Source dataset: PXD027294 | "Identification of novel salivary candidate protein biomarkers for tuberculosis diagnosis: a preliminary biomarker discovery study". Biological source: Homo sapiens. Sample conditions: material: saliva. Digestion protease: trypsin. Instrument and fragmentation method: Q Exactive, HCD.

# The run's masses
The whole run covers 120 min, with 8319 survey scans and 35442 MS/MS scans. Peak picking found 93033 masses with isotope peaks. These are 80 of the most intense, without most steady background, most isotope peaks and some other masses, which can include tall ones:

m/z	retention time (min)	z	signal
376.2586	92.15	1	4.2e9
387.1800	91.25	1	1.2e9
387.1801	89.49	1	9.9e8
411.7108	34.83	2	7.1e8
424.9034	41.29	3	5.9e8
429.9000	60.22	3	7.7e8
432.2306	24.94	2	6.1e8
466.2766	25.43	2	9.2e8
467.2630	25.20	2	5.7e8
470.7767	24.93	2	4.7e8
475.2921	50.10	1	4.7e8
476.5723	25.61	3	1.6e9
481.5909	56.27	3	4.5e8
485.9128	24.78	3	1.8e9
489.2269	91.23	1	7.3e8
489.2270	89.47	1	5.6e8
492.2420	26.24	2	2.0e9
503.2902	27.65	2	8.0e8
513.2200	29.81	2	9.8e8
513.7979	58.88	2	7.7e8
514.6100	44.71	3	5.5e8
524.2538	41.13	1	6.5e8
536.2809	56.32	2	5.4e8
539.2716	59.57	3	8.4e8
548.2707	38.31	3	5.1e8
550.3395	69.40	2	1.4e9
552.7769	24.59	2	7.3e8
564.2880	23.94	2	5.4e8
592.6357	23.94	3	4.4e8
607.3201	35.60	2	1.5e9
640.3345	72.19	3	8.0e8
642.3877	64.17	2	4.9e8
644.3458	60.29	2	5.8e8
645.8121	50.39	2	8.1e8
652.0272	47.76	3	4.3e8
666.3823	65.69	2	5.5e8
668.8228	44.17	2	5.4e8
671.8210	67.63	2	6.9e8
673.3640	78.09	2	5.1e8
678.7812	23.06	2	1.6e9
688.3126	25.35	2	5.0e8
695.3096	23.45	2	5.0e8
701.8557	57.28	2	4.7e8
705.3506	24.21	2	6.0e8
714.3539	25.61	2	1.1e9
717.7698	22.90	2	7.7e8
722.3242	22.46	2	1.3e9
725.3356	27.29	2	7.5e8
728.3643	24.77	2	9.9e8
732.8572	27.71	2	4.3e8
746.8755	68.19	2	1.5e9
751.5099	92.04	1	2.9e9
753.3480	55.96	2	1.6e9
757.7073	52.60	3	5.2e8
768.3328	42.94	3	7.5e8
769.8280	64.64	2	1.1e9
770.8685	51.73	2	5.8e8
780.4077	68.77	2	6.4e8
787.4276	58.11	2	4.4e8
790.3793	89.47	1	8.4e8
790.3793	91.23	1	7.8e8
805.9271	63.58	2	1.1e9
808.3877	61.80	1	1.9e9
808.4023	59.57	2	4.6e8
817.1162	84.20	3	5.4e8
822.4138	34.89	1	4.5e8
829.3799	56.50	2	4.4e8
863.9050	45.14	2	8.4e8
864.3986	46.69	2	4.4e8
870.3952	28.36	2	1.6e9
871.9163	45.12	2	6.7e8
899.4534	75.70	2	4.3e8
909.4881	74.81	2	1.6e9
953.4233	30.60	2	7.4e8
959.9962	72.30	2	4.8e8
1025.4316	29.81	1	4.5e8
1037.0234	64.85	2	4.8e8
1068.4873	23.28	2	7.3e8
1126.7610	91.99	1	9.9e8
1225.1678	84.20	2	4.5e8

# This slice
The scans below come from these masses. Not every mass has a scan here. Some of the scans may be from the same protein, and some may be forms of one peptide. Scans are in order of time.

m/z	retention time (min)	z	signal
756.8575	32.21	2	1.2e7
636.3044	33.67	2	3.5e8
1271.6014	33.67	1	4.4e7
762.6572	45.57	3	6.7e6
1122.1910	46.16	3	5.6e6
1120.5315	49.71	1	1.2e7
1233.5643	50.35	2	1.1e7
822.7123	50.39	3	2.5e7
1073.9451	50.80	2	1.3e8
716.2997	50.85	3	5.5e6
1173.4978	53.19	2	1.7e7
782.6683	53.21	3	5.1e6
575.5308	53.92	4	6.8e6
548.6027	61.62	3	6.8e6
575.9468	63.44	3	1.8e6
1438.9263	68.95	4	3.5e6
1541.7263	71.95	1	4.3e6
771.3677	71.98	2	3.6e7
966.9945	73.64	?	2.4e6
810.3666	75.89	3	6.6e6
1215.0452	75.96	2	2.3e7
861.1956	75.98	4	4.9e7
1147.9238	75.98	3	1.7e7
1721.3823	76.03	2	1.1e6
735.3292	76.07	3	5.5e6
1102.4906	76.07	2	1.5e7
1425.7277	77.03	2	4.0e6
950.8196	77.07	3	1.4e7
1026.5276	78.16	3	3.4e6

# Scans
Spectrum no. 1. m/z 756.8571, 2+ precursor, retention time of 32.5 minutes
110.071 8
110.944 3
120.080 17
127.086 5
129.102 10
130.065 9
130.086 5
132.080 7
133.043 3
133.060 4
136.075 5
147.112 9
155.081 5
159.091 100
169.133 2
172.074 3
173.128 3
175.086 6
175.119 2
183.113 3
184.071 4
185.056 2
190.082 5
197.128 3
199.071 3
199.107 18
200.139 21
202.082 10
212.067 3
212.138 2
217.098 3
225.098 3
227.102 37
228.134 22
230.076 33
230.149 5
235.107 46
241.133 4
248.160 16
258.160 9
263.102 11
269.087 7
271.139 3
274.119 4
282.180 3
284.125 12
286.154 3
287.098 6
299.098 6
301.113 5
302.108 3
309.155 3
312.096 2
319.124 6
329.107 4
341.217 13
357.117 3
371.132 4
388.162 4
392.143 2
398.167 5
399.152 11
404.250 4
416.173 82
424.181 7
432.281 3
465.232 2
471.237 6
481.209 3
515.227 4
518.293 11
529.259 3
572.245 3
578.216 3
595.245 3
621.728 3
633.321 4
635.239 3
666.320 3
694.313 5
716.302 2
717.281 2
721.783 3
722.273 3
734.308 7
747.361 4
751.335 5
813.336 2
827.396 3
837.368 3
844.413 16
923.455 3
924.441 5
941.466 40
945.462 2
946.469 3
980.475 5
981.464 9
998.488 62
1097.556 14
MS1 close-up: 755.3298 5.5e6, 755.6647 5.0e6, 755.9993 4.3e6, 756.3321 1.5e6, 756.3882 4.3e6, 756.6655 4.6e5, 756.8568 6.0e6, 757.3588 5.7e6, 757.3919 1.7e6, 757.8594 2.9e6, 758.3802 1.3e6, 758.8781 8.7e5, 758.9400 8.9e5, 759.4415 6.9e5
Proposed sequence: NDWVGPPNDNGVTK
Certainty: 0.99
From: Alpha-amylase 1A (AMY1A, P0DUB6)
Assignments:
127.086	GP-CO internal
129.102	y1-H2O
130.086	y1-NH3
147.112	y1
155.081	GP internal
159.091	W immonium
202.082	a2
212.067	b2-H2O
230.076	b2
230.149	y2-H2O
248.160	y2
258.160	WV-CO internal
271.139	NGV internal
286.154	WV internal
287.098	DNG internal
309.155	PPN internal
388.162	a3
404.250	y4
424.181	PPND internal
471.237	y9²⁺
515.227	b4
518.293	y5
572.245	b5
595.245	PPNDNG internal
633.321	y6
747.361	y7
844.413	y8
923.455	y9-H2O
924.441	y9-NH3
941.466	y9
980.475	y10-H2O
981.464	y10-NH3
998.488	y10
1097.556	y11

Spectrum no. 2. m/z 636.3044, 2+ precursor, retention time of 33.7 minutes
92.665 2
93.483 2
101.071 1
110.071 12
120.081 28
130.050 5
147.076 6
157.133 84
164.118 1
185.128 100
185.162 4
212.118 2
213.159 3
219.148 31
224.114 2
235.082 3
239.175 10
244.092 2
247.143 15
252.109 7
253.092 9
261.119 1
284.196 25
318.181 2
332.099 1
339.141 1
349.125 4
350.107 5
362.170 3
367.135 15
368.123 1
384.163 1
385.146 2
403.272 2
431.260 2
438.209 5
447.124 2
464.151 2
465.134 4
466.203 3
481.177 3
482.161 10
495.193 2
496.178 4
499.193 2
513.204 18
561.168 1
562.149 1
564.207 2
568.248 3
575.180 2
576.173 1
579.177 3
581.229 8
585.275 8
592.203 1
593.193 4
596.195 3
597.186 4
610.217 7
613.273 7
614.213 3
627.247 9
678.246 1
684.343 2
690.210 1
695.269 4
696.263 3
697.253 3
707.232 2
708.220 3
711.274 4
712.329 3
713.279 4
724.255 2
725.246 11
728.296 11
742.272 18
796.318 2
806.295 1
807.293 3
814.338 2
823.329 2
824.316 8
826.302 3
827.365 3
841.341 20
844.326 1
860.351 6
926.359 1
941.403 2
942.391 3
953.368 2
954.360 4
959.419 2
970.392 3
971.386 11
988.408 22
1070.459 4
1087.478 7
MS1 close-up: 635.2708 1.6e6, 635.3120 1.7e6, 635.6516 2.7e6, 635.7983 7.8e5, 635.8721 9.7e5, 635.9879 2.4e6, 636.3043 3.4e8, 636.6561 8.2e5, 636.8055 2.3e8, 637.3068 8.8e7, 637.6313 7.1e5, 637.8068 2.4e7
Proposed sequence: ALVFVDNHDNQ
Certainty: 0.99
From: Alpha-amylase 1A (AMY1A, P0DUB6) (or a close relative)
Assignments:
101.071	Q immonium
110.071	H immonium
120.081	F immonium
130.050	y1-NH3
147.076	y1
157.133	a2
185.128	b2
213.159	LV internal
219.148	VF-CO internal
224.114	NH-CO internal
244.092	y2-NH3
247.143	VF internal
252.109	NH internal
253.092	HD internal
261.119	y2
284.196	b3
362.170	FVD internal
367.135	DNH internal
403.272	a4
431.260	b4
466.203	VDNH internal
481.177	NHDN internal
482.161	DNHD internal
495.193	y4-H2O
496.178	y4-NH3
513.204	y4
610.217	y5-NH3
627.247	y5
724.255	y6-H2O
725.246	y6-NH3
742.272	y6
823.329	y7-H2O
824.316	y7-NH3
841.341	y7
970.392	y8-H2O
971.386	y8-NH3
988.408	y8
1070.459	y9-NH3
1087.478	y9

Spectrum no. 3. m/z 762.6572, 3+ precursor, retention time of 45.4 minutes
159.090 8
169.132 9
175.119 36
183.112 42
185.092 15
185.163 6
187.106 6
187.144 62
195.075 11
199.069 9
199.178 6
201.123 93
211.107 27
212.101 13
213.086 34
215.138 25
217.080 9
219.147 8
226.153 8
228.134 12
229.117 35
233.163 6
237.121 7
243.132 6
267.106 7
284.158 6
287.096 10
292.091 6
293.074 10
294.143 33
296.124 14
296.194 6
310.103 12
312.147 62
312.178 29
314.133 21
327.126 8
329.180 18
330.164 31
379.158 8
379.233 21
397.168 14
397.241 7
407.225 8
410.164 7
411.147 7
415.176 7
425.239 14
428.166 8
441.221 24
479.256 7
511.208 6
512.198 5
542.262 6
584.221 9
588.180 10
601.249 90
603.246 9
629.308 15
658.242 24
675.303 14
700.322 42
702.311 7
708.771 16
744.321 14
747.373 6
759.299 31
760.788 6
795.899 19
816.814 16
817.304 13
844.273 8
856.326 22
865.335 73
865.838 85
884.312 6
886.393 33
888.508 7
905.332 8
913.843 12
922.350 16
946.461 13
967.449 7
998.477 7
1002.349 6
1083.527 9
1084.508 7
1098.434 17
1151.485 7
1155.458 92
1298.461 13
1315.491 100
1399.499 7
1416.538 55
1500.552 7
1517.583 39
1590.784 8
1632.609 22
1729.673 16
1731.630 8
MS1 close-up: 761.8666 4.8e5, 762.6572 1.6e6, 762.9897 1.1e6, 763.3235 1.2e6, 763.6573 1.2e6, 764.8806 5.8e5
Proposed sequence: EVTINPDTTC(cam)GN(-nh3)DWVC(cam)EHR
Certainty: 0.75
From: Alpha-amylase 1A (AMY1A, P0DUB6) (or a close relative), if the peptide is right
Assignments:
159.090	W immonium
175.119	y1
185.092	PD-CO internal
187.144	TI-CO internal
199.069	DT-H2O internal
201.123	a2
211.107	b2-H2O
212.101	NP internal
213.086	PD internal
215.138	TI internal
217.080	DT internal
228.134	IN internal
229.117	b2
267.106	EH internal
296.124	PDT-H2O internal
312.178	y2
314.133	PDT internal
327.126	NPD internal
329.180	TIN internal
330.164	b3
425.239	b4-H2O
441.221	y3
584.221	y4-NH3
601.249	y4
658.242	y10²⁺
700.322	y5
708.771	y11²⁺
759.299	y12²⁺
816.814	y13²⁺
856.326	y14-H2O²⁺
865.335	y14²⁺
865.838	y14²⁺ M+1
886.393	y6
913.843	y15-NH3²⁺
922.350	y15²⁺
1098.434	y8
1155.458	y9
1298.461	y10-NH3
1315.491	y10
1399.499	y11-NH3
1416.538	y11
1500.552	y12-NH3
1517.583	y12
1632.609	y13
1729.673	y14

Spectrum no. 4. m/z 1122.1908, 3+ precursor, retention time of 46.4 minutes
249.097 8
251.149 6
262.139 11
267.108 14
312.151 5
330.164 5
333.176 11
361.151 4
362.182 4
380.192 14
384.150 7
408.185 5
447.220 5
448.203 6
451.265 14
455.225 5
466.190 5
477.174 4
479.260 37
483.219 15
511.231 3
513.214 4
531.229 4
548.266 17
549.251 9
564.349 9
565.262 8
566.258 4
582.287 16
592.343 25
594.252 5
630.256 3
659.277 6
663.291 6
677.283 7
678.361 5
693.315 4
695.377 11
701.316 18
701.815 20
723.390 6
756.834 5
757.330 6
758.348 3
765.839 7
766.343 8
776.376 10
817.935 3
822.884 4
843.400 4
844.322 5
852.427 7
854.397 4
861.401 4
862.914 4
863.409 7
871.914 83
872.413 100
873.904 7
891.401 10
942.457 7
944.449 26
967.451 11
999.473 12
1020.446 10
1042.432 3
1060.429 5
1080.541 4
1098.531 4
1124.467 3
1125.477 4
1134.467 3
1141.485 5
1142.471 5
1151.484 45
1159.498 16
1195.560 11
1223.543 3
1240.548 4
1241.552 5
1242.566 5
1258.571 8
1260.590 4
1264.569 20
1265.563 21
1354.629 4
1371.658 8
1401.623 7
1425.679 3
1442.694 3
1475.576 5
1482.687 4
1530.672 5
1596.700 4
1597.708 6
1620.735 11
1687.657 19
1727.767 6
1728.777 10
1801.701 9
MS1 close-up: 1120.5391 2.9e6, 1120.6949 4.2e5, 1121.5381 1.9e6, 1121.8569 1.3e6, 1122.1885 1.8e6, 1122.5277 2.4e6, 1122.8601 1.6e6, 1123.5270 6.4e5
Proposed sequence: NM(ox)VNFRNVVDGQPFTNWYDNGSNQVAFGR with an M+2 precursor
Certainty: 0.25
From: Alpha-amylase 1A (AMY1A, P0DUB6) (or a close relative), if the peptide is right
Assignments:
361.151	b3
362.182	y3-NH3
757.330	y13²⁺
1728.777	y15

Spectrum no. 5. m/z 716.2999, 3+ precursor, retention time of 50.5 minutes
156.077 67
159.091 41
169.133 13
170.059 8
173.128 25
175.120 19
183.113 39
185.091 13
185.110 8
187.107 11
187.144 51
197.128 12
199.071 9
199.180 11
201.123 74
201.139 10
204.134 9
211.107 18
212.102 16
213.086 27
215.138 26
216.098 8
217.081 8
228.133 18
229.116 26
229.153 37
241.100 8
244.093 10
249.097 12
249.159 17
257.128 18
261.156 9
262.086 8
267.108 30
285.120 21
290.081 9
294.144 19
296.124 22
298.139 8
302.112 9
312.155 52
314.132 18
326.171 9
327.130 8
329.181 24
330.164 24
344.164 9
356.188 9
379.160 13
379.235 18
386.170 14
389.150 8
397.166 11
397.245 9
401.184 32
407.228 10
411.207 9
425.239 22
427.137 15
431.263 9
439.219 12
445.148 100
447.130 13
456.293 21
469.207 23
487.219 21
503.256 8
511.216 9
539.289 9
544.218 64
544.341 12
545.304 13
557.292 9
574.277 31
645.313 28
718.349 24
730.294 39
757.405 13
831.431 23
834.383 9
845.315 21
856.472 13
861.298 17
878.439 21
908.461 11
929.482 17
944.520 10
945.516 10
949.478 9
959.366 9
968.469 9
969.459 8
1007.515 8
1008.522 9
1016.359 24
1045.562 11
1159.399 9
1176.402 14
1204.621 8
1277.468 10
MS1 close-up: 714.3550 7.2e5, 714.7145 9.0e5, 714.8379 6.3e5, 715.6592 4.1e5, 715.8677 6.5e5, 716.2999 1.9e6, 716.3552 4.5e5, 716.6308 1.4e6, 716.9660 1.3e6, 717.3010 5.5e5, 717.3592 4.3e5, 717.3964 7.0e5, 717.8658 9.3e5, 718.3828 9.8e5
Proposed sequence: EVTINPDTTC(cam)GNDWVC(cam)EH
Certainty: 0.99
From: Alpha-amylase 1A (AMY1A, P0DUB6) (or a close relative)
Assignments:
156.077	y1
159.091	W immonium
201.123	a2
211.107	b2-H2O
229.116	b2
267.108	y2-H2O
285.120	y2
296.124	PDT-H2O internal
312.155	b3-H2O
314.132	PDT internal
327.130	NPD internal
329.181	TIN internal
330.164	b3
389.150	VC(cam)E internal
401.184	DWV internal
425.239	b4-H2O
427.137	y3-H2O
445.148	y3
447.130	C(cam)GND internal
539.289	b5-H2O
544.218	y4
557.292	b5
730.294	y5
845.315	y6
959.366	y7
1159.399	y9-NH3
1176.402	y9
1277.468	y10

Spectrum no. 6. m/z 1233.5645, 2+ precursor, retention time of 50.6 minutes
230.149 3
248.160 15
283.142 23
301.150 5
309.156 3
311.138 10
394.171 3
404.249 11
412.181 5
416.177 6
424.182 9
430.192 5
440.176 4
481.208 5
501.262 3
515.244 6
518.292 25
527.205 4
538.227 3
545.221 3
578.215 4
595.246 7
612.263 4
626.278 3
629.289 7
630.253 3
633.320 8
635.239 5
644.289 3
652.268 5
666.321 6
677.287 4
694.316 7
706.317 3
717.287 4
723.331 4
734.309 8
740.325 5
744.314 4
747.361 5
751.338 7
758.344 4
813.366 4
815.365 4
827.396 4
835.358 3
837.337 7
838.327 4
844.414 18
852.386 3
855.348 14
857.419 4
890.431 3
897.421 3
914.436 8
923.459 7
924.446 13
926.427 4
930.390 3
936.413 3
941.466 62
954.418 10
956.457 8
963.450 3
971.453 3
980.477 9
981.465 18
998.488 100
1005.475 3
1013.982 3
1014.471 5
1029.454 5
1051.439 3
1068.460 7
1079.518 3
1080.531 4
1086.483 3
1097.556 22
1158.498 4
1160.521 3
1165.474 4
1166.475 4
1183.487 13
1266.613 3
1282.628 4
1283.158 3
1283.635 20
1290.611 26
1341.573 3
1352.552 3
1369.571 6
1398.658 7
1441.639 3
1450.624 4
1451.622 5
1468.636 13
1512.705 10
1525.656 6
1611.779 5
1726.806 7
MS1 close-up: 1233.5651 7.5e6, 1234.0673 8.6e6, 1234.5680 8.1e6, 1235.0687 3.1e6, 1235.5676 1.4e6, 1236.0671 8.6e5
Compared with scan 1, this peptide measures about 953.41 Da heavier. Recurring here: that scan's y4, y5, y6, y7, y8, y9, y10 and y11. Shifted by that mass: that scan's b2 to 1183.487 (b10 here), b4 to 1468.636 (b12 here), b5 to 1525.656 (b13 here).
Proposed sequence: YFEN(deam)GKDVNDWVGPPNDNGVTK
Certainty: 0.99
From: Alpha-amylase 1A (AMY1A, P0DUB6)
Assignments:
230.149	y2-H2O
248.160	y2
283.142	a2
301.150	N(deam)GK internal
309.156	PPN internal
311.138	b2
404.249	y4
412.181	a3
416.177	N(deam)GKD internal
424.182	PPND internal
430.192	EN(deam)GK internal
440.176	b3
501.262	y5-NH3
518.292	y5
538.227	PPNDN internal
595.246	PPNDNG internal
633.320	y6
740.325	b6
747.361	y7
837.337	b7-H2O
838.327	b7-NH3
844.414	y8
855.348	b7
923.459	y9-H2O
924.446	y9-NH3
926.427	a8
936.413	b8-H2O
941.466	y9
954.418	b8
956.457	y18²⁺
980.477	y10-H2O
981.465	y10-NH3
998.488	y10
1013.982	y19²⁺
1051.439	b9-NH3
1068.460	b9
1080.531	y11-NH3
1097.556	y11
1165.474	b10-H2O
1166.475	b10-H2O M+1
1183.487	b10
1266.613	y12-NH3
1283.635	y12
1341.573	a11
1369.571	b11
1398.658	y13
1450.624	b12-H2O
1451.622	b12-H2O M+1
1468.636	b12
1512.705	y14
1525.656	b13
1611.779	y15
1726.806	y16

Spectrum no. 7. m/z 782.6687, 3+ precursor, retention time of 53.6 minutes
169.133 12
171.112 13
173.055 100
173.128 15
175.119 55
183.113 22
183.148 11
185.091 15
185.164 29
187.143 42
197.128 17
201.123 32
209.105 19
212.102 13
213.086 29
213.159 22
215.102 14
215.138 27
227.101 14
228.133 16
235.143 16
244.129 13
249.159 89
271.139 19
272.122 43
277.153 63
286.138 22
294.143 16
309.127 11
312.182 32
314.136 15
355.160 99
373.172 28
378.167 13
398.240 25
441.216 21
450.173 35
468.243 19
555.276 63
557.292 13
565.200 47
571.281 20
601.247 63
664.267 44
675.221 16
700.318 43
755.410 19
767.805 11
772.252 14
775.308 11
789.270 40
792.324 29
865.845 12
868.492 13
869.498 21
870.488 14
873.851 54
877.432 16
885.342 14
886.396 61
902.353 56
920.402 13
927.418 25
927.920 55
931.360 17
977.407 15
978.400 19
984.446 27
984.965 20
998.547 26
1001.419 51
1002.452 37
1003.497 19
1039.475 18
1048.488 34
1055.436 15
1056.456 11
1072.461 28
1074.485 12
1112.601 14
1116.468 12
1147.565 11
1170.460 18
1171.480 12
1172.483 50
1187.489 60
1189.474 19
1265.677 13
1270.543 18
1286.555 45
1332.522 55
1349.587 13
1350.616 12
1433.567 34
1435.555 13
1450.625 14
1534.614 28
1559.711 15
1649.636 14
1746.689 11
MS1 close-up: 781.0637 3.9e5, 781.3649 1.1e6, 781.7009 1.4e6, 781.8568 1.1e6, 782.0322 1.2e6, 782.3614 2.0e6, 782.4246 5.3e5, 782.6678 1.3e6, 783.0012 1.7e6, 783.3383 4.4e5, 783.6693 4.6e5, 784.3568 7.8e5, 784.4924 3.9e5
Proposed sequence: (carb)-EVTINPDTTC(cam)GNDWVC(cam)EHR
Certainty: 0.90
From: Alpha-amylase 1A (AMY1A, P0DUB6) (or a close relative)
Assignments:
173.055	b1
175.119	y1
244.129	a2
272.122	b2
312.182	y2
314.136	PDT internal
355.160	b3-H2O
373.172	b3
441.216	y3
468.243	b4-H2O
601.247	y4
700.318	y5
767.805	y12²⁺
873.851	y14²⁺
886.396	y6
978.400	y16-H2O²⁺
1001.419	y7
1172.483	y9
1332.522	y10
1433.567	y11
1534.614	y12
1649.636	y13
1746.689	y14

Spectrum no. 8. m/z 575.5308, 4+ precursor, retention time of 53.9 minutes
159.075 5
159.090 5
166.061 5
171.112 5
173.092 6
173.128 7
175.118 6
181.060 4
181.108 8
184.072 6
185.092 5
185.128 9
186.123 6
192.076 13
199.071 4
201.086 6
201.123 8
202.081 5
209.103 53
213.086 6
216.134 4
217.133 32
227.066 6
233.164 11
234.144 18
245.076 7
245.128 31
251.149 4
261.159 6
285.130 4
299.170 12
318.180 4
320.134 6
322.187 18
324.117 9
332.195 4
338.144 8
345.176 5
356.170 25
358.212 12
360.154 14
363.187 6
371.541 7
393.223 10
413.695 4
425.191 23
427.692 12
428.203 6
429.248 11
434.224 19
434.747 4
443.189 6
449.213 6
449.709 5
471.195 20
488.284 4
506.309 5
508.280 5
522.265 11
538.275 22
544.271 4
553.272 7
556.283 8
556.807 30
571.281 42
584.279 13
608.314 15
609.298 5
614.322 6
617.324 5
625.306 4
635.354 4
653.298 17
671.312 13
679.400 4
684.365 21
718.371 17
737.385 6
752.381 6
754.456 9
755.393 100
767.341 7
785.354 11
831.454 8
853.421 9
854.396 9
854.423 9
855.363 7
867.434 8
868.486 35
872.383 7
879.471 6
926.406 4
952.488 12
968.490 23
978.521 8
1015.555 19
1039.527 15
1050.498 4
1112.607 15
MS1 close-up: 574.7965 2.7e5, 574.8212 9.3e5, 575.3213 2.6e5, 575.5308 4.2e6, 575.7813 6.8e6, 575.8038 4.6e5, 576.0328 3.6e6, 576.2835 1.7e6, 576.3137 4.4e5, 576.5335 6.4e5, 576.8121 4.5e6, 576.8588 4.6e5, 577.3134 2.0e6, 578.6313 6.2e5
Proposed sequence: AHFSIS(fo)NSAEDPFIAIHAESK
Certainty: 0.75
Close rivals: AHFS(fo)ISNSAEDPFIAIHAESK 0.15
The peaks do not settle the modification site.
From: Alpha-amylase 1A (AMY1A, P0DUB6) (or a close relative)
Assignments (best match):
159.075	SA internal
173.092	y3-H2O²⁺
173.128	SI-CO internal
181.108	a2
184.072	NS-H2O internal
185.092	DP-CO internal
185.128	IA internal
201.086	AE internal
201.123	SI internal
202.081	NS internal
209.103	b2
213.086	DP internal
216.134	y2-H2O
217.133	PF-CO internal
227.066	ED-H2O internal
233.164	FI-CO internal
234.144	y2
245.076	ED internal
245.128	PF internal
251.149	IH internal
261.159	FI internal
320.134	HAE-H2O internal
322.187	AIH internal
332.195	FIA internal
338.144	HAE internal
345.176	y3-H2O
356.170	b3
358.212	PFI internal
360.154	DPF internal
363.187	y3
371.541	y10³⁺
393.223	AIHA internal
425.191	b4-H2O
427.692	b8-H2O²⁺
429.248	PFIA internal
434.224	y4
434.747	y8²⁺
508.280	y9²⁺
538.275	b5-H2O
553.272	y5-H2O
556.283	b5
556.807	y10²⁺
571.281	y5
614.322	y11²⁺
653.298	b6-H2O
671.312	b6
684.365	y6
737.385	y7-H2O
767.341	b7-H2O
785.354	b7
855.363	b8-NH3
868.486	y8
872.383	b8
926.406	b9-NH3
1015.555	y9
1112.607	y10

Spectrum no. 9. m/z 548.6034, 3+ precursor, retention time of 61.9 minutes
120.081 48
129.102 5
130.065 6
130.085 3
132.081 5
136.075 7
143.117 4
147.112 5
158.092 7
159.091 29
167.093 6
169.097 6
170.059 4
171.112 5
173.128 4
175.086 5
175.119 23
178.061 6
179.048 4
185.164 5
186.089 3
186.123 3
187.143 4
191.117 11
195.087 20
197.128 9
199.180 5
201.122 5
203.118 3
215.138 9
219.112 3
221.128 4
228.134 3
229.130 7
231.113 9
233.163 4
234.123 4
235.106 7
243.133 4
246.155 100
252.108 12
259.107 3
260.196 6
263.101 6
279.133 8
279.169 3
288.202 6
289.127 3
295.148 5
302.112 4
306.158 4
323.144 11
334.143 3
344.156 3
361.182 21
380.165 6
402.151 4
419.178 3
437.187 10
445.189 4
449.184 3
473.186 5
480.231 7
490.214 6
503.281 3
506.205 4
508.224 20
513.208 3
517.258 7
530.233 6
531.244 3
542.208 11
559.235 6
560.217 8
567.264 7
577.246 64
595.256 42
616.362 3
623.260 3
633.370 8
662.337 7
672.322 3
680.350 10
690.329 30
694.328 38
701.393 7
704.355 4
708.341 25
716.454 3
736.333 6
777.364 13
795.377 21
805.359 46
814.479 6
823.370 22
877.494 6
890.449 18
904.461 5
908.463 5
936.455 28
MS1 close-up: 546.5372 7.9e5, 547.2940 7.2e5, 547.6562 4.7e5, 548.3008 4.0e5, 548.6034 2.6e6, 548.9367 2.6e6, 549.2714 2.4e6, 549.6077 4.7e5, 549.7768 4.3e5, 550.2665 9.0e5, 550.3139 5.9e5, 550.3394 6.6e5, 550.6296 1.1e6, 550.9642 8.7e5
Proposed sequence: GHGAGGASILT(fo)FWDAR
Certainty: 0.85
From: Alpha-amylase 1A (AMY1A, P0DUB6) (or a close relative)
Assignments:
120.081	F immonium
158.092	y1-NH3
159.091	W immonium
167.093	a2
173.128	SI-CO internal
175.119	y1
195.087	b2
201.122	SI internal
215.138	LT(fo)-CO internal
229.130	y2-NH3
243.133	LT(fo) internal
246.155	y2
252.108	b3
289.127	b8-H2O²⁺
295.148	a4
302.112	WD internal
323.144	b4
344.156	y3-NH3
361.182	y3
380.165	b5
419.178	b6-H2O
437.187	b6
480.231	a7
490.214	b7-H2O
503.281	ILT(fo)F internal
508.224	b7
530.233	y4-NH3
567.264	a8
577.246	b8-H2O
595.256	b8
690.329	b9-H2O
694.328	y5
708.341	b9
805.359	y6-H2O
823.370	y6
936.455	y7

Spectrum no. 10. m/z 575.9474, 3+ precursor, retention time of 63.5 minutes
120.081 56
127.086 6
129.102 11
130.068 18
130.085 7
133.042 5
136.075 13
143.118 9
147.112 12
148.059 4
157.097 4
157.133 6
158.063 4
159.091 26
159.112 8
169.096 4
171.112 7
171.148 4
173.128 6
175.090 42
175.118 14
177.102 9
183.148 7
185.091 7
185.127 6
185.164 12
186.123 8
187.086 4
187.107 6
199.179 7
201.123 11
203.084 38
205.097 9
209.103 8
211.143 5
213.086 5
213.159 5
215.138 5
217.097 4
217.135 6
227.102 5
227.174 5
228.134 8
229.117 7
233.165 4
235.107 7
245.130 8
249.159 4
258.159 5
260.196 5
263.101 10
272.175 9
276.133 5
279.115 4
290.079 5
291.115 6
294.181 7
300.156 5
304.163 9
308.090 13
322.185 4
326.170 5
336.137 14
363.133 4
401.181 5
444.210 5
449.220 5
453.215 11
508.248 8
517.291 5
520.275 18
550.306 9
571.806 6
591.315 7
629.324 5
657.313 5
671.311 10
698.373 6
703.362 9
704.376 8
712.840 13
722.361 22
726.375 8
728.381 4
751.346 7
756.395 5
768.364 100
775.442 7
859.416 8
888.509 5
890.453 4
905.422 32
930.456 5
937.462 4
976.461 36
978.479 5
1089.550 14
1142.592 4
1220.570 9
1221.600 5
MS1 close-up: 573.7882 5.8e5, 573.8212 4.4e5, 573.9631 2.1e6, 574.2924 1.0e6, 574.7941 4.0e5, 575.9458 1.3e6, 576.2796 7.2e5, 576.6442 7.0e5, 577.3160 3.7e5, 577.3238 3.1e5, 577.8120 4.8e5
Proposed sequence: MAVGFMLAHPYGFT(fo)R
Certainty: 0.90
From: Alpha-amylase 1A (AMY1A, P0DUB6) (or a close relative)
Assignments:
120.081	F immonium
129.102	VG-CO internal
136.075	Y immonium
143.118	AV-CO internal
157.097	VG internal
157.133	LA-CO internal
171.112	AV internal
175.090	a2
175.118	y1
177.102	GF-CO internal
185.127	LA internal
203.084	b2
205.097	GF internal
209.103	AH internal
217.135	ML-CO internal
228.134	AVG internal
245.130	ML internal
279.115	FM internal
304.163	y2
322.185	LAH internal
336.137	GFM internal
444.210	y7-H2O²⁺
449.220	GFML internal
453.215	y7²⁺
508.248	y4
671.311	y5
712.840	y12²⁺
751.346	y6-NH3
768.364	y6
905.422	y7
976.461	y8
1089.550	y9

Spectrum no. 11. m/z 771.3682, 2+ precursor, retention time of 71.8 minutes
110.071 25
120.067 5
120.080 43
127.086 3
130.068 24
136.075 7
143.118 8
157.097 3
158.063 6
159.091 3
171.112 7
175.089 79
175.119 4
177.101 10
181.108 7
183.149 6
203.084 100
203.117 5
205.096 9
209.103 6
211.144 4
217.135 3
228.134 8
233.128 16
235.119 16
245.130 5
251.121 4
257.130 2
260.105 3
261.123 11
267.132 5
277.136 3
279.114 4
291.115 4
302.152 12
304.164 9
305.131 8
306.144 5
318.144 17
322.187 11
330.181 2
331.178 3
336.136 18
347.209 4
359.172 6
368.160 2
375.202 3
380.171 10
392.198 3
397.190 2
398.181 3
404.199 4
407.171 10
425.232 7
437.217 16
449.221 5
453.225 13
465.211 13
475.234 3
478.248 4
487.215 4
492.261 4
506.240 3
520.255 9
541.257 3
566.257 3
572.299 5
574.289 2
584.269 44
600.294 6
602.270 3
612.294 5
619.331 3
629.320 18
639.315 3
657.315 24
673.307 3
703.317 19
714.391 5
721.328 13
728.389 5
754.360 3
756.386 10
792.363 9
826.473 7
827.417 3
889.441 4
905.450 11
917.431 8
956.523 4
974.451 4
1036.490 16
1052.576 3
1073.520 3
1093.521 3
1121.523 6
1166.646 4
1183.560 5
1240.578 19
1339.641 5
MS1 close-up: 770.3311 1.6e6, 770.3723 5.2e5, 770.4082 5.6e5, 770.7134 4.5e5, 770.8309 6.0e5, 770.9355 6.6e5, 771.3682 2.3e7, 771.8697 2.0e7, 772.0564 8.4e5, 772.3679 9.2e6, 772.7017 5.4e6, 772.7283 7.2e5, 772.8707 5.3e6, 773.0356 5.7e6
Compared with scan 10, the neutral mass is about 184.10 Da lighter. The peaks in common include scan 10's b2. Moved by the same mass: scan 10's y2 to 120.067 (y1 here), y5 to 487.215 (y4 here), y6 to 584.269 (y5 here), y7 to 721.328 (y6 here), y8 to 792.363 (y7 here).
Proposed sequence: MAVGFMLAHPYGFT
Certainty: 0.99
From: Alpha-amylase 1A (AMY1A, P0DUB6) (or a close relative)
Assignments:
110.071	H immonium
120.067	y1
120.080	F immonium
136.075	Y immonium
143.118	AV-CO internal
157.097	VG internal
171.112	AV internal
175.089	a2
177.101	GF-CO internal
181.108	AH-CO internal
203.084	b2
205.096	GF internal
209.103	AH internal
217.135	ML-CO internal
228.134	AVG internal
233.128	PY-CO internal
235.119	HP internal
245.130	ML internal
251.121	FM-CO internal
261.123	PY internal
267.132	y2
279.114	FM internal
302.152	b3
304.164	VGF internal
306.144	y3-H2O
318.144	PYG internal
322.187	LAH internal
331.178	a4
336.136	GFM internal
359.172	b4
368.160	YGF internal
375.202	AVGF internal
392.198	FML internal
398.181	HPY internal
449.221	GFML internal
453.225	y8²⁺
465.211	PYGF internal
478.248	a5
487.215	y4
506.240	b5
566.257	y5-H2O
584.269	y5
703.317	y6-H2O
721.328	y6
792.363	y7
905.450	y8
1036.490	y9
1183.560	y10
1240.578	y11
1339.641	y12

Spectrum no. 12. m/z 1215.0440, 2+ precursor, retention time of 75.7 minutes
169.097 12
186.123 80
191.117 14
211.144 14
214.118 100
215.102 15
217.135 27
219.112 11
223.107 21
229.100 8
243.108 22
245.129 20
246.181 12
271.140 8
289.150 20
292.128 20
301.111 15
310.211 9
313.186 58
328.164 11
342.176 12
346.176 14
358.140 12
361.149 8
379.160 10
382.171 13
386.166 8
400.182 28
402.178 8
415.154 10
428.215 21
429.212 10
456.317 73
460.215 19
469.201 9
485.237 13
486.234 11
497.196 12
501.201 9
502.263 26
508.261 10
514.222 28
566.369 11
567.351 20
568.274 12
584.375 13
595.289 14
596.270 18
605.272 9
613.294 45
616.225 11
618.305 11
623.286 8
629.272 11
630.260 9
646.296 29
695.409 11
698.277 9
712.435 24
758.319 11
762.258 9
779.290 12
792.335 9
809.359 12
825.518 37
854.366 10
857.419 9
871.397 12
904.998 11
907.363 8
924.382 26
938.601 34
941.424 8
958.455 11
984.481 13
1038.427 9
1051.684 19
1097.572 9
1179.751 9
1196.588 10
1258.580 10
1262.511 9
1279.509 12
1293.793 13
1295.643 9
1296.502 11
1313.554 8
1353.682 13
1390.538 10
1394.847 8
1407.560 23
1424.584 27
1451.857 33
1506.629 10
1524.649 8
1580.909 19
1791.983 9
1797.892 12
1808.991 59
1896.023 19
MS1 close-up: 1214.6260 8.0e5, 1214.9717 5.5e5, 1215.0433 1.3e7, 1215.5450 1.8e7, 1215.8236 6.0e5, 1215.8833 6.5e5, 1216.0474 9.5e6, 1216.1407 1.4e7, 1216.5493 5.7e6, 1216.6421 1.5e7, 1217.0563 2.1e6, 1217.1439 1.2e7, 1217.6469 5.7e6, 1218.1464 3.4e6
Proposed sequence: NVVDGQPFTNWYDNGSNQVAFG
Certainty: 0.90
From: Alpha-amylase 1A (AMY1A, P0DUB6) (or a close relative)
Assignments:
186.123	a2
214.118	b2
223.107	y2
301.111	DGQ internal
313.186	b3
328.164	PFT-H2O internal
342.176	NQV internal
346.176	PFT internal
400.182	VDGQ internal
402.178	TNW internal
428.215	b4
429.212	SNQV internal
460.215	PFTN internal
485.237	b5
595.289	b6-H2O
596.270	b6-NH3
613.294	b6
646.296	PFTNW internal
809.359	PFTNWY internal
857.419	b8
941.424	b9-NH3
958.455	b9
1258.580	b11

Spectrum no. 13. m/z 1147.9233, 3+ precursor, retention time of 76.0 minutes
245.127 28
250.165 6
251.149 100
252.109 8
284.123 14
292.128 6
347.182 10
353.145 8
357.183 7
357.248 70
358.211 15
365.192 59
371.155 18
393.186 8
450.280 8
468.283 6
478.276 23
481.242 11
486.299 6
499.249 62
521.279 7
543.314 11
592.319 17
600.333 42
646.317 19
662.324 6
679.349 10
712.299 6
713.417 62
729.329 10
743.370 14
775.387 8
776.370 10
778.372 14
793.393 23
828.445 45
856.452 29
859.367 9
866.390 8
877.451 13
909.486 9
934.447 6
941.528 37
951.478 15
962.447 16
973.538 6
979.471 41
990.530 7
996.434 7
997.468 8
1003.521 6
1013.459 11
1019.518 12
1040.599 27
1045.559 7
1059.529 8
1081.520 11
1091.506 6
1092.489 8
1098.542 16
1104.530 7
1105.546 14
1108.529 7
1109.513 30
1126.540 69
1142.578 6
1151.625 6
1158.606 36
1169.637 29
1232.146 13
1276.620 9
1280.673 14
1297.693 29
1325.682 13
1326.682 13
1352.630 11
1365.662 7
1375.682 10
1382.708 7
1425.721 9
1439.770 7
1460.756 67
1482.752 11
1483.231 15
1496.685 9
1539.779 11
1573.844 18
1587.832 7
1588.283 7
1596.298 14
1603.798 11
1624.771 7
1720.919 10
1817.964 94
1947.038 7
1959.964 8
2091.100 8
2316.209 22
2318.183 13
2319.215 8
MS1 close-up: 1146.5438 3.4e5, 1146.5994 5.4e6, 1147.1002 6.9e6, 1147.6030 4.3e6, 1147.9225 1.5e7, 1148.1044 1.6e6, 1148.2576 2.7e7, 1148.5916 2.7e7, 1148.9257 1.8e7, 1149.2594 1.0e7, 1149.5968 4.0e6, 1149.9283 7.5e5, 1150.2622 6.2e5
Proposed sequence: LHNLNSNWFPEGSKPFIYQEVIDLGGEPIK
Certainty: 0.99
From: Alpha-amylase 1A (AMY1A, P0DUB6)
Assignments:
245.127	FP internal
251.149	b2
252.109	HN internal
284.123	PEG internal
292.128	YQ internal
347.182	b3-H2O
357.248	y3
358.211	PFI internal
365.192	b3
371.155	PEGS internal
450.280	a4
468.283	y4-H2O
478.276	b4
499.249	PEGSK internal
543.314	y5
592.319	b5
600.333	y6
662.324	b6-NH3
679.349	b6
713.417	y7
775.387	b7-H2O
776.370	b7-NH3
778.372	PFIYQE internal
793.393	b7
828.445	y8
909.486	y16²⁺
941.528	y9
951.478	a8
962.447	b8-NH3
973.538	y17²⁺
979.471	b8
1040.599	y10
1045.559	y19²⁺
1098.542	a9
1108.529	b9-H2O
1109.513	b9-NH3
1126.540	b9
1151.625	y11-H2O
1158.606	y21²⁺
1169.637	y11
1232.146	y22²⁺
1280.673	y12-NH3
1297.693	y12
1352.630	b11
1425.721	y25²⁺
1460.756	y13
1496.685	b13
1573.844	y14
1596.298	y28²⁺
1624.771	b14
1720.919	y15
1817.964	y16
2316.209	y21

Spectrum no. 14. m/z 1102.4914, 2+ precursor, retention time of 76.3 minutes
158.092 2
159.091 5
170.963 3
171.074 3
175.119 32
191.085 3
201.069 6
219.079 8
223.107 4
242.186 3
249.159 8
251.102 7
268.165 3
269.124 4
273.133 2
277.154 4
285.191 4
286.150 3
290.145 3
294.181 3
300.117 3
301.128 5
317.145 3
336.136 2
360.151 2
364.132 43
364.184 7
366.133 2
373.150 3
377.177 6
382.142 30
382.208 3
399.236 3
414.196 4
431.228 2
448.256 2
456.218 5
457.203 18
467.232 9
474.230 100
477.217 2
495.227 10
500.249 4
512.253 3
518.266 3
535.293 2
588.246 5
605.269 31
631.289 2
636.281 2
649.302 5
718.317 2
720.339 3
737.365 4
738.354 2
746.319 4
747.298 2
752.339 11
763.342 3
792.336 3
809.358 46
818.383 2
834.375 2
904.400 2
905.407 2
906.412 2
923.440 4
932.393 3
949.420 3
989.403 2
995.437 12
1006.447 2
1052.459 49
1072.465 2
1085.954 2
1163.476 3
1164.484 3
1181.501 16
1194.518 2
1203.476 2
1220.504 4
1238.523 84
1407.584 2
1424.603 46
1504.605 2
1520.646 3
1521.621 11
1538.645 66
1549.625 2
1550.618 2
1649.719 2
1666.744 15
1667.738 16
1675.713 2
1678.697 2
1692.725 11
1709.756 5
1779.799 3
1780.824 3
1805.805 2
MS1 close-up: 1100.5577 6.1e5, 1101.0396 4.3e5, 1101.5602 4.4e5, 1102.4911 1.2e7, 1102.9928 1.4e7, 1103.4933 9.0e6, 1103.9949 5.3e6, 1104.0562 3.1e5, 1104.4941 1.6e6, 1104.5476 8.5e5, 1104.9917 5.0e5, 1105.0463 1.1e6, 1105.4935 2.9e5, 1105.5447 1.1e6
Proposed sequence: MSYLK(carb)NWGEGWGFMPSDR
Certainty: 0.90
From: Alpha-amylase 1A (AMY1A, P0DUB6) (or a close relative)
Assignments:
158.092	y1-NH3
159.091	W immonium
175.119	y1
191.085	a2
201.069	b2-H2O
219.079	b2
223.107	SY-CO internal
249.159	YL-CO internal
251.102	SY internal
273.133	NW-CO internal
277.154	YL internal
285.191	LK(carb) internal
286.150	K(carb)N internal
290.145	y2
300.117	PSD internal
301.128	NW internal
336.136	GFM internal
360.151	y3-NH3
364.132	b3-H2O
364.184	SYL internal
373.150	WGE internal
377.177	y3
382.142	b3
399.236	LK(carb)N internal
448.256	YLK(carb) internal
456.218	y4-H2O
457.203	y4-NH3
467.232	a4
474.230	y4
477.217	b4-H2O
495.227	b4
588.246	y5-NH3
605.269	y5
649.302	b5-NH3
752.339	y6
763.342	b6-NH3
792.336	y7-NH3
809.358	y7
949.420	b7-NH3
995.437	y8
1006.447	b8-NH3
1052.459	y9
1164.484	y10-NH3
1181.501	y10
1220.504	y11-H2O
1238.523	y11
1407.584	y12-NH3
1424.603	y12
1520.646	y13-H2O
1521.621	y13-NH3
1538.645	y13
1692.725	y14-NH3
1709.756	y14
1805.805	y15-NH3

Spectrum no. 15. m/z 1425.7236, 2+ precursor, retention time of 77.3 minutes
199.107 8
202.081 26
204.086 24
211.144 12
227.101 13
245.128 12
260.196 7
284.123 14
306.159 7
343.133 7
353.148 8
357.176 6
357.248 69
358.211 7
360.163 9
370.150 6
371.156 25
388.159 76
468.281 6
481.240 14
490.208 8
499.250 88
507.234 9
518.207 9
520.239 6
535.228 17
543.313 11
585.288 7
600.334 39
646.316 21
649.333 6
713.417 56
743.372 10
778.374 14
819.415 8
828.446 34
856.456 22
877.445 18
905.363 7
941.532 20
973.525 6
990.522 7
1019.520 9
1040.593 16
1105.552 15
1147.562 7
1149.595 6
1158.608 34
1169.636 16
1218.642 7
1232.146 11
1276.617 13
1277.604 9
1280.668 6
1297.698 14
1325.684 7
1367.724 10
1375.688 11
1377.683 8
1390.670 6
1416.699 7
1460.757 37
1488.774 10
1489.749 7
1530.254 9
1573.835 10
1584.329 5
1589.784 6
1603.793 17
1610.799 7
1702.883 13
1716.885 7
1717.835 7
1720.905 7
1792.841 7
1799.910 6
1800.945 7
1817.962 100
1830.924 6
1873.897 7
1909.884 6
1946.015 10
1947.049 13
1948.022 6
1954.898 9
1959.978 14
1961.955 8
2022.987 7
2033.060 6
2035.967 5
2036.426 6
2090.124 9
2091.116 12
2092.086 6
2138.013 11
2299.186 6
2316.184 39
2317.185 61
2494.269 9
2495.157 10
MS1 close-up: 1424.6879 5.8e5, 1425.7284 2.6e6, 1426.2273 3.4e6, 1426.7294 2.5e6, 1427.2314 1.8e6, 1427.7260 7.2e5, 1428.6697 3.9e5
Against scan 13, this peptide measures about 591.32 Da lighter. Shared peaks include that scan's y13, y14, y15, y16, y17²⁺, y21, y21²⁺ and y22²⁺. Moved by the same mass: scan 13's b7 to 202.081 (b2 here), b8 to 388.159 (b3 here), b9 to 535.228 (b4 here), b13 to 905.363 (b8 here).
Proposed sequence: SNWFPEGSKPFIYQEVIDLGGEPIK
Certainty: 0.99
From: Alpha-amylase 1A (AMY1A, P0DUB6)
Assignments:
199.107	PE-CO internal
202.081	b2
211.144	PI internal
227.101	PE internal
245.128	FP internal
260.196	y2
284.123	PEG internal
357.176	QEV internal
357.248	y3
358.211	PFI internal
360.163	a3
370.150	b3-H2O
371.156	PEGS internal
388.159	b3
468.281	y4-H2O
499.250	PEGSK internal
507.234	a4
518.207	b4-NH3
520.239	YQEV internal
535.228	b4
543.313	y5
600.334	y6
649.333	PFIYQ internal
713.417	y7
778.374	PFIYQE internal
828.446	y8
905.363	b8
941.532	y9
973.525	y17²⁺
1040.593	y10
1149.595	y21-H2O²⁺
1158.608	y21²⁺
1169.636	y11
1232.146	y22²⁺
1277.604	b11
1280.668	y12-NH3
1297.698	y12
1390.670	b12
1416.699	precursor-H2O²⁺
1460.757	y13
1573.835	y14
1702.883	y15-H2O
1720.905	y15
1792.841	b15-H2O
1800.945	y16-NH3
1817.962	y16
1909.884	b16
2022.987	b17
2033.060	y18
2090.124	y19
2091.116	y19 M+1
2138.013	b18
2299.186	y21-NH3
2316.184	y21
2317.185	y21 M+1

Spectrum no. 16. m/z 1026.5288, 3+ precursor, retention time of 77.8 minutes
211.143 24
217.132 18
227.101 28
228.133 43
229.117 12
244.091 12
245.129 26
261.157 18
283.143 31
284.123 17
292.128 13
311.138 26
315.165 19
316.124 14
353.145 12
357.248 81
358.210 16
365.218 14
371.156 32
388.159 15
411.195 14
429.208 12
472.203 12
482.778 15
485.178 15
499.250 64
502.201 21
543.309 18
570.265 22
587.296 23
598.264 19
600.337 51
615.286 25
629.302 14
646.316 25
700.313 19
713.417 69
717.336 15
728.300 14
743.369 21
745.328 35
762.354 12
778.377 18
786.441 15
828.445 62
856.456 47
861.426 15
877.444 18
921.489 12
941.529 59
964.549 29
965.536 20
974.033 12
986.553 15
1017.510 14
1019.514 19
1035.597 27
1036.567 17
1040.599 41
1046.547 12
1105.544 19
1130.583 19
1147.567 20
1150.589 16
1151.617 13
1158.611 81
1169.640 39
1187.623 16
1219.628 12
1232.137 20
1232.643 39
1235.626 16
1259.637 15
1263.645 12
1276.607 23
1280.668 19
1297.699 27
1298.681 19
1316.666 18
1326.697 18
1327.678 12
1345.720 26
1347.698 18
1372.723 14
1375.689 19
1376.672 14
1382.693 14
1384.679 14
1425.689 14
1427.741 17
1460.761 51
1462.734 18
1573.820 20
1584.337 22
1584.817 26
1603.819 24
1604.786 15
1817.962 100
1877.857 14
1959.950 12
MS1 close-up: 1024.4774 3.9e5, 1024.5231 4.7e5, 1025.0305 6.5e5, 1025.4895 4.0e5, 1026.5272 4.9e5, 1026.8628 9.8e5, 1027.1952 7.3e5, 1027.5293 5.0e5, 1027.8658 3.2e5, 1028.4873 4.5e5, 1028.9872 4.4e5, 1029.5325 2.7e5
Compared with scan 15, this peptide measures about 227.13 Da heavier. Recurring here: that scan's y9, y10, y11, y12, y13, y16, y21²⁺ and y22²⁺. Moved by the same mass: scan 15's b2 to 429.208 (b4 here), b3 to 615.286 (b5 here), b4 to 762.354 (b6 here).
Proposed sequence: LNSNWFPEGSKPFIYQEVIDLGGEPIK
Certainty: 0.99
From: Alpha-amylase 1A (AMY1A, P0DUB6)
Assignments:
211.143	PI internal
217.132	FP-CO internal
227.101	PE internal
228.133	b2
229.117	EV internal
244.091	GGE internal
245.129	FP internal
261.157	FI internal
284.123	PEG internal
292.128	YQ internal
315.165	b3
316.124	NSN internal
357.248	y3
358.210	PFI internal
371.156	PEGS internal
388.159	SNW internal
411.195	b4-H2O
429.208	b4
499.250	PEGSK internal
502.201	NSNW internal
543.309	y5
598.264	b5-NH3
600.337	y6
615.286	b5
713.417	y7
745.328	b6-NH3
762.354	b6
778.377	PFIYQE internal
828.445	y8
941.529	y9
1040.599	y10
1151.617	y11-H2O
1158.611	y21²⁺
1169.640	y11
1232.137	y22²⁺
1232.643	y22²⁺ M+1
1280.668	y12-NH3
1297.699	y12
1316.666	y23-NH3²⁺
1460.761	y13
1817.962	y16

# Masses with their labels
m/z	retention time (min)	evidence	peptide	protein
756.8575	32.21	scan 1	NDWVGPPNDNGVTK	AMY1A
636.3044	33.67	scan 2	ALVFVDNHDNQ	AMY1A (or a close relative)
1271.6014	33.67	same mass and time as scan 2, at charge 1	ALVFVDNHDNQ	AMY1A (or a close relative)
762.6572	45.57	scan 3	EVTINPDTTC(cam)GN(-nh3)DWVC(cam)EHR (uncertain)	AMY1A (or a close relative), if the peptide is right
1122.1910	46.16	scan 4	NM(ox)VNFRNVVDGQPFTNWYDNGSNQVAFGR with an M+2 precursor (only a guess)	AMY1A (or a close relative), if the peptide is right
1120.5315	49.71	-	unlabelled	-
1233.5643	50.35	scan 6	YFEN(deam)GKDVNDWVGPPNDNGVTK	AMY1A
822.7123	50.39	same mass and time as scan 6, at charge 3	YFEN(deam)GKDVNDWVGPPNDNGVTK	AMY1A
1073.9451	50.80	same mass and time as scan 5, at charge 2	EVTINPDTTC(cam)GNDWVC(cam)EH	AMY1A (or a close relative)
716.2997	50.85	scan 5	EVTINPDTTC(cam)GNDWVC(cam)EH	AMY1A (or a close relative)
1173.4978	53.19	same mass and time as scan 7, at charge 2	(carb)-EVTINPDTTC(cam)GNDWVC(cam)EHR	AMY1A (or a close relative)
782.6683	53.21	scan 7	(carb)-EVTINPDTTC(cam)GNDWVC(cam)EHR	AMY1A (or a close relative)
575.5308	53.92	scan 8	AHFSIS(fo)NSAEDPFIAIHAESK (site uncertain)	AMY1A (or a close relative)
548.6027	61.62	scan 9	GHGAGGASILT(fo)FWDAR	AMY1A (or a close relative)
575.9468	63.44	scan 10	MAVGFMLAHPYGFT(fo)R	AMY1A (or a close relative)
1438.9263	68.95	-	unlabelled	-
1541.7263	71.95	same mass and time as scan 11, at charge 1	MAVGFMLAHPYGFT	AMY1A (or a close relative)
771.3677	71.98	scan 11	MAVGFMLAHPYGFT	AMY1A (or a close relative)
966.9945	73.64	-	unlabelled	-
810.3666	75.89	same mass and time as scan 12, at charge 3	NVVDGQPFTNWYDNGSNQVAFG	AMY1A (or a close relative)
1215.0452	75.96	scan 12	NVVDGQPFTNWYDNGSNQVAFG	AMY1A (or a close relative)
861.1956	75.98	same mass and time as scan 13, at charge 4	LHNLNSNWFPEGSKPFIYQEVIDLGGEPIK	AMY1A
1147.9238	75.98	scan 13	LHNLNSNWFPEGSKPFIYQEVIDLGGEPIK	AMY1A
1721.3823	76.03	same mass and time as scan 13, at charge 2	LHNLNSNWFPEGSKPFIYQEVIDLGGEPIK	AMY1A
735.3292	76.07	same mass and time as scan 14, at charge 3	MSYLK(carb)NWGEGWGFMPSDR	AMY1A (or a close relative)
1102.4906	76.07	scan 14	MSYLK(carb)NWGEGWGFMPSDR	AMY1A (or a close relative)
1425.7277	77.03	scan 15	SNWFPEGSKPFIYQEVIDLGGEPIK	AMY1A
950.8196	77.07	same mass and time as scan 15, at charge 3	SNWFPEGSKPFIYQEVIDLGGEPIK	AMY1A
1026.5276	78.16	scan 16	LNSNWFPEGSKPFIYQEVIDLGGEPIK	AMY1A

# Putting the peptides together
- Scans 1, 2, 5, 6, 7, 8, 9, 10, 11, 12, 13, 14, 15 and 16: 14 peptides of Alpha-amylase 1A (AMY1A, P0DUB6). These scans cover residues 229-258, 289-317, 319-334, 338-352, 362-402, 414-435 and 490-510 of its 511 residues. 9 of the peptides could also come from a close relative. Scans 3 and 4 may belong here too.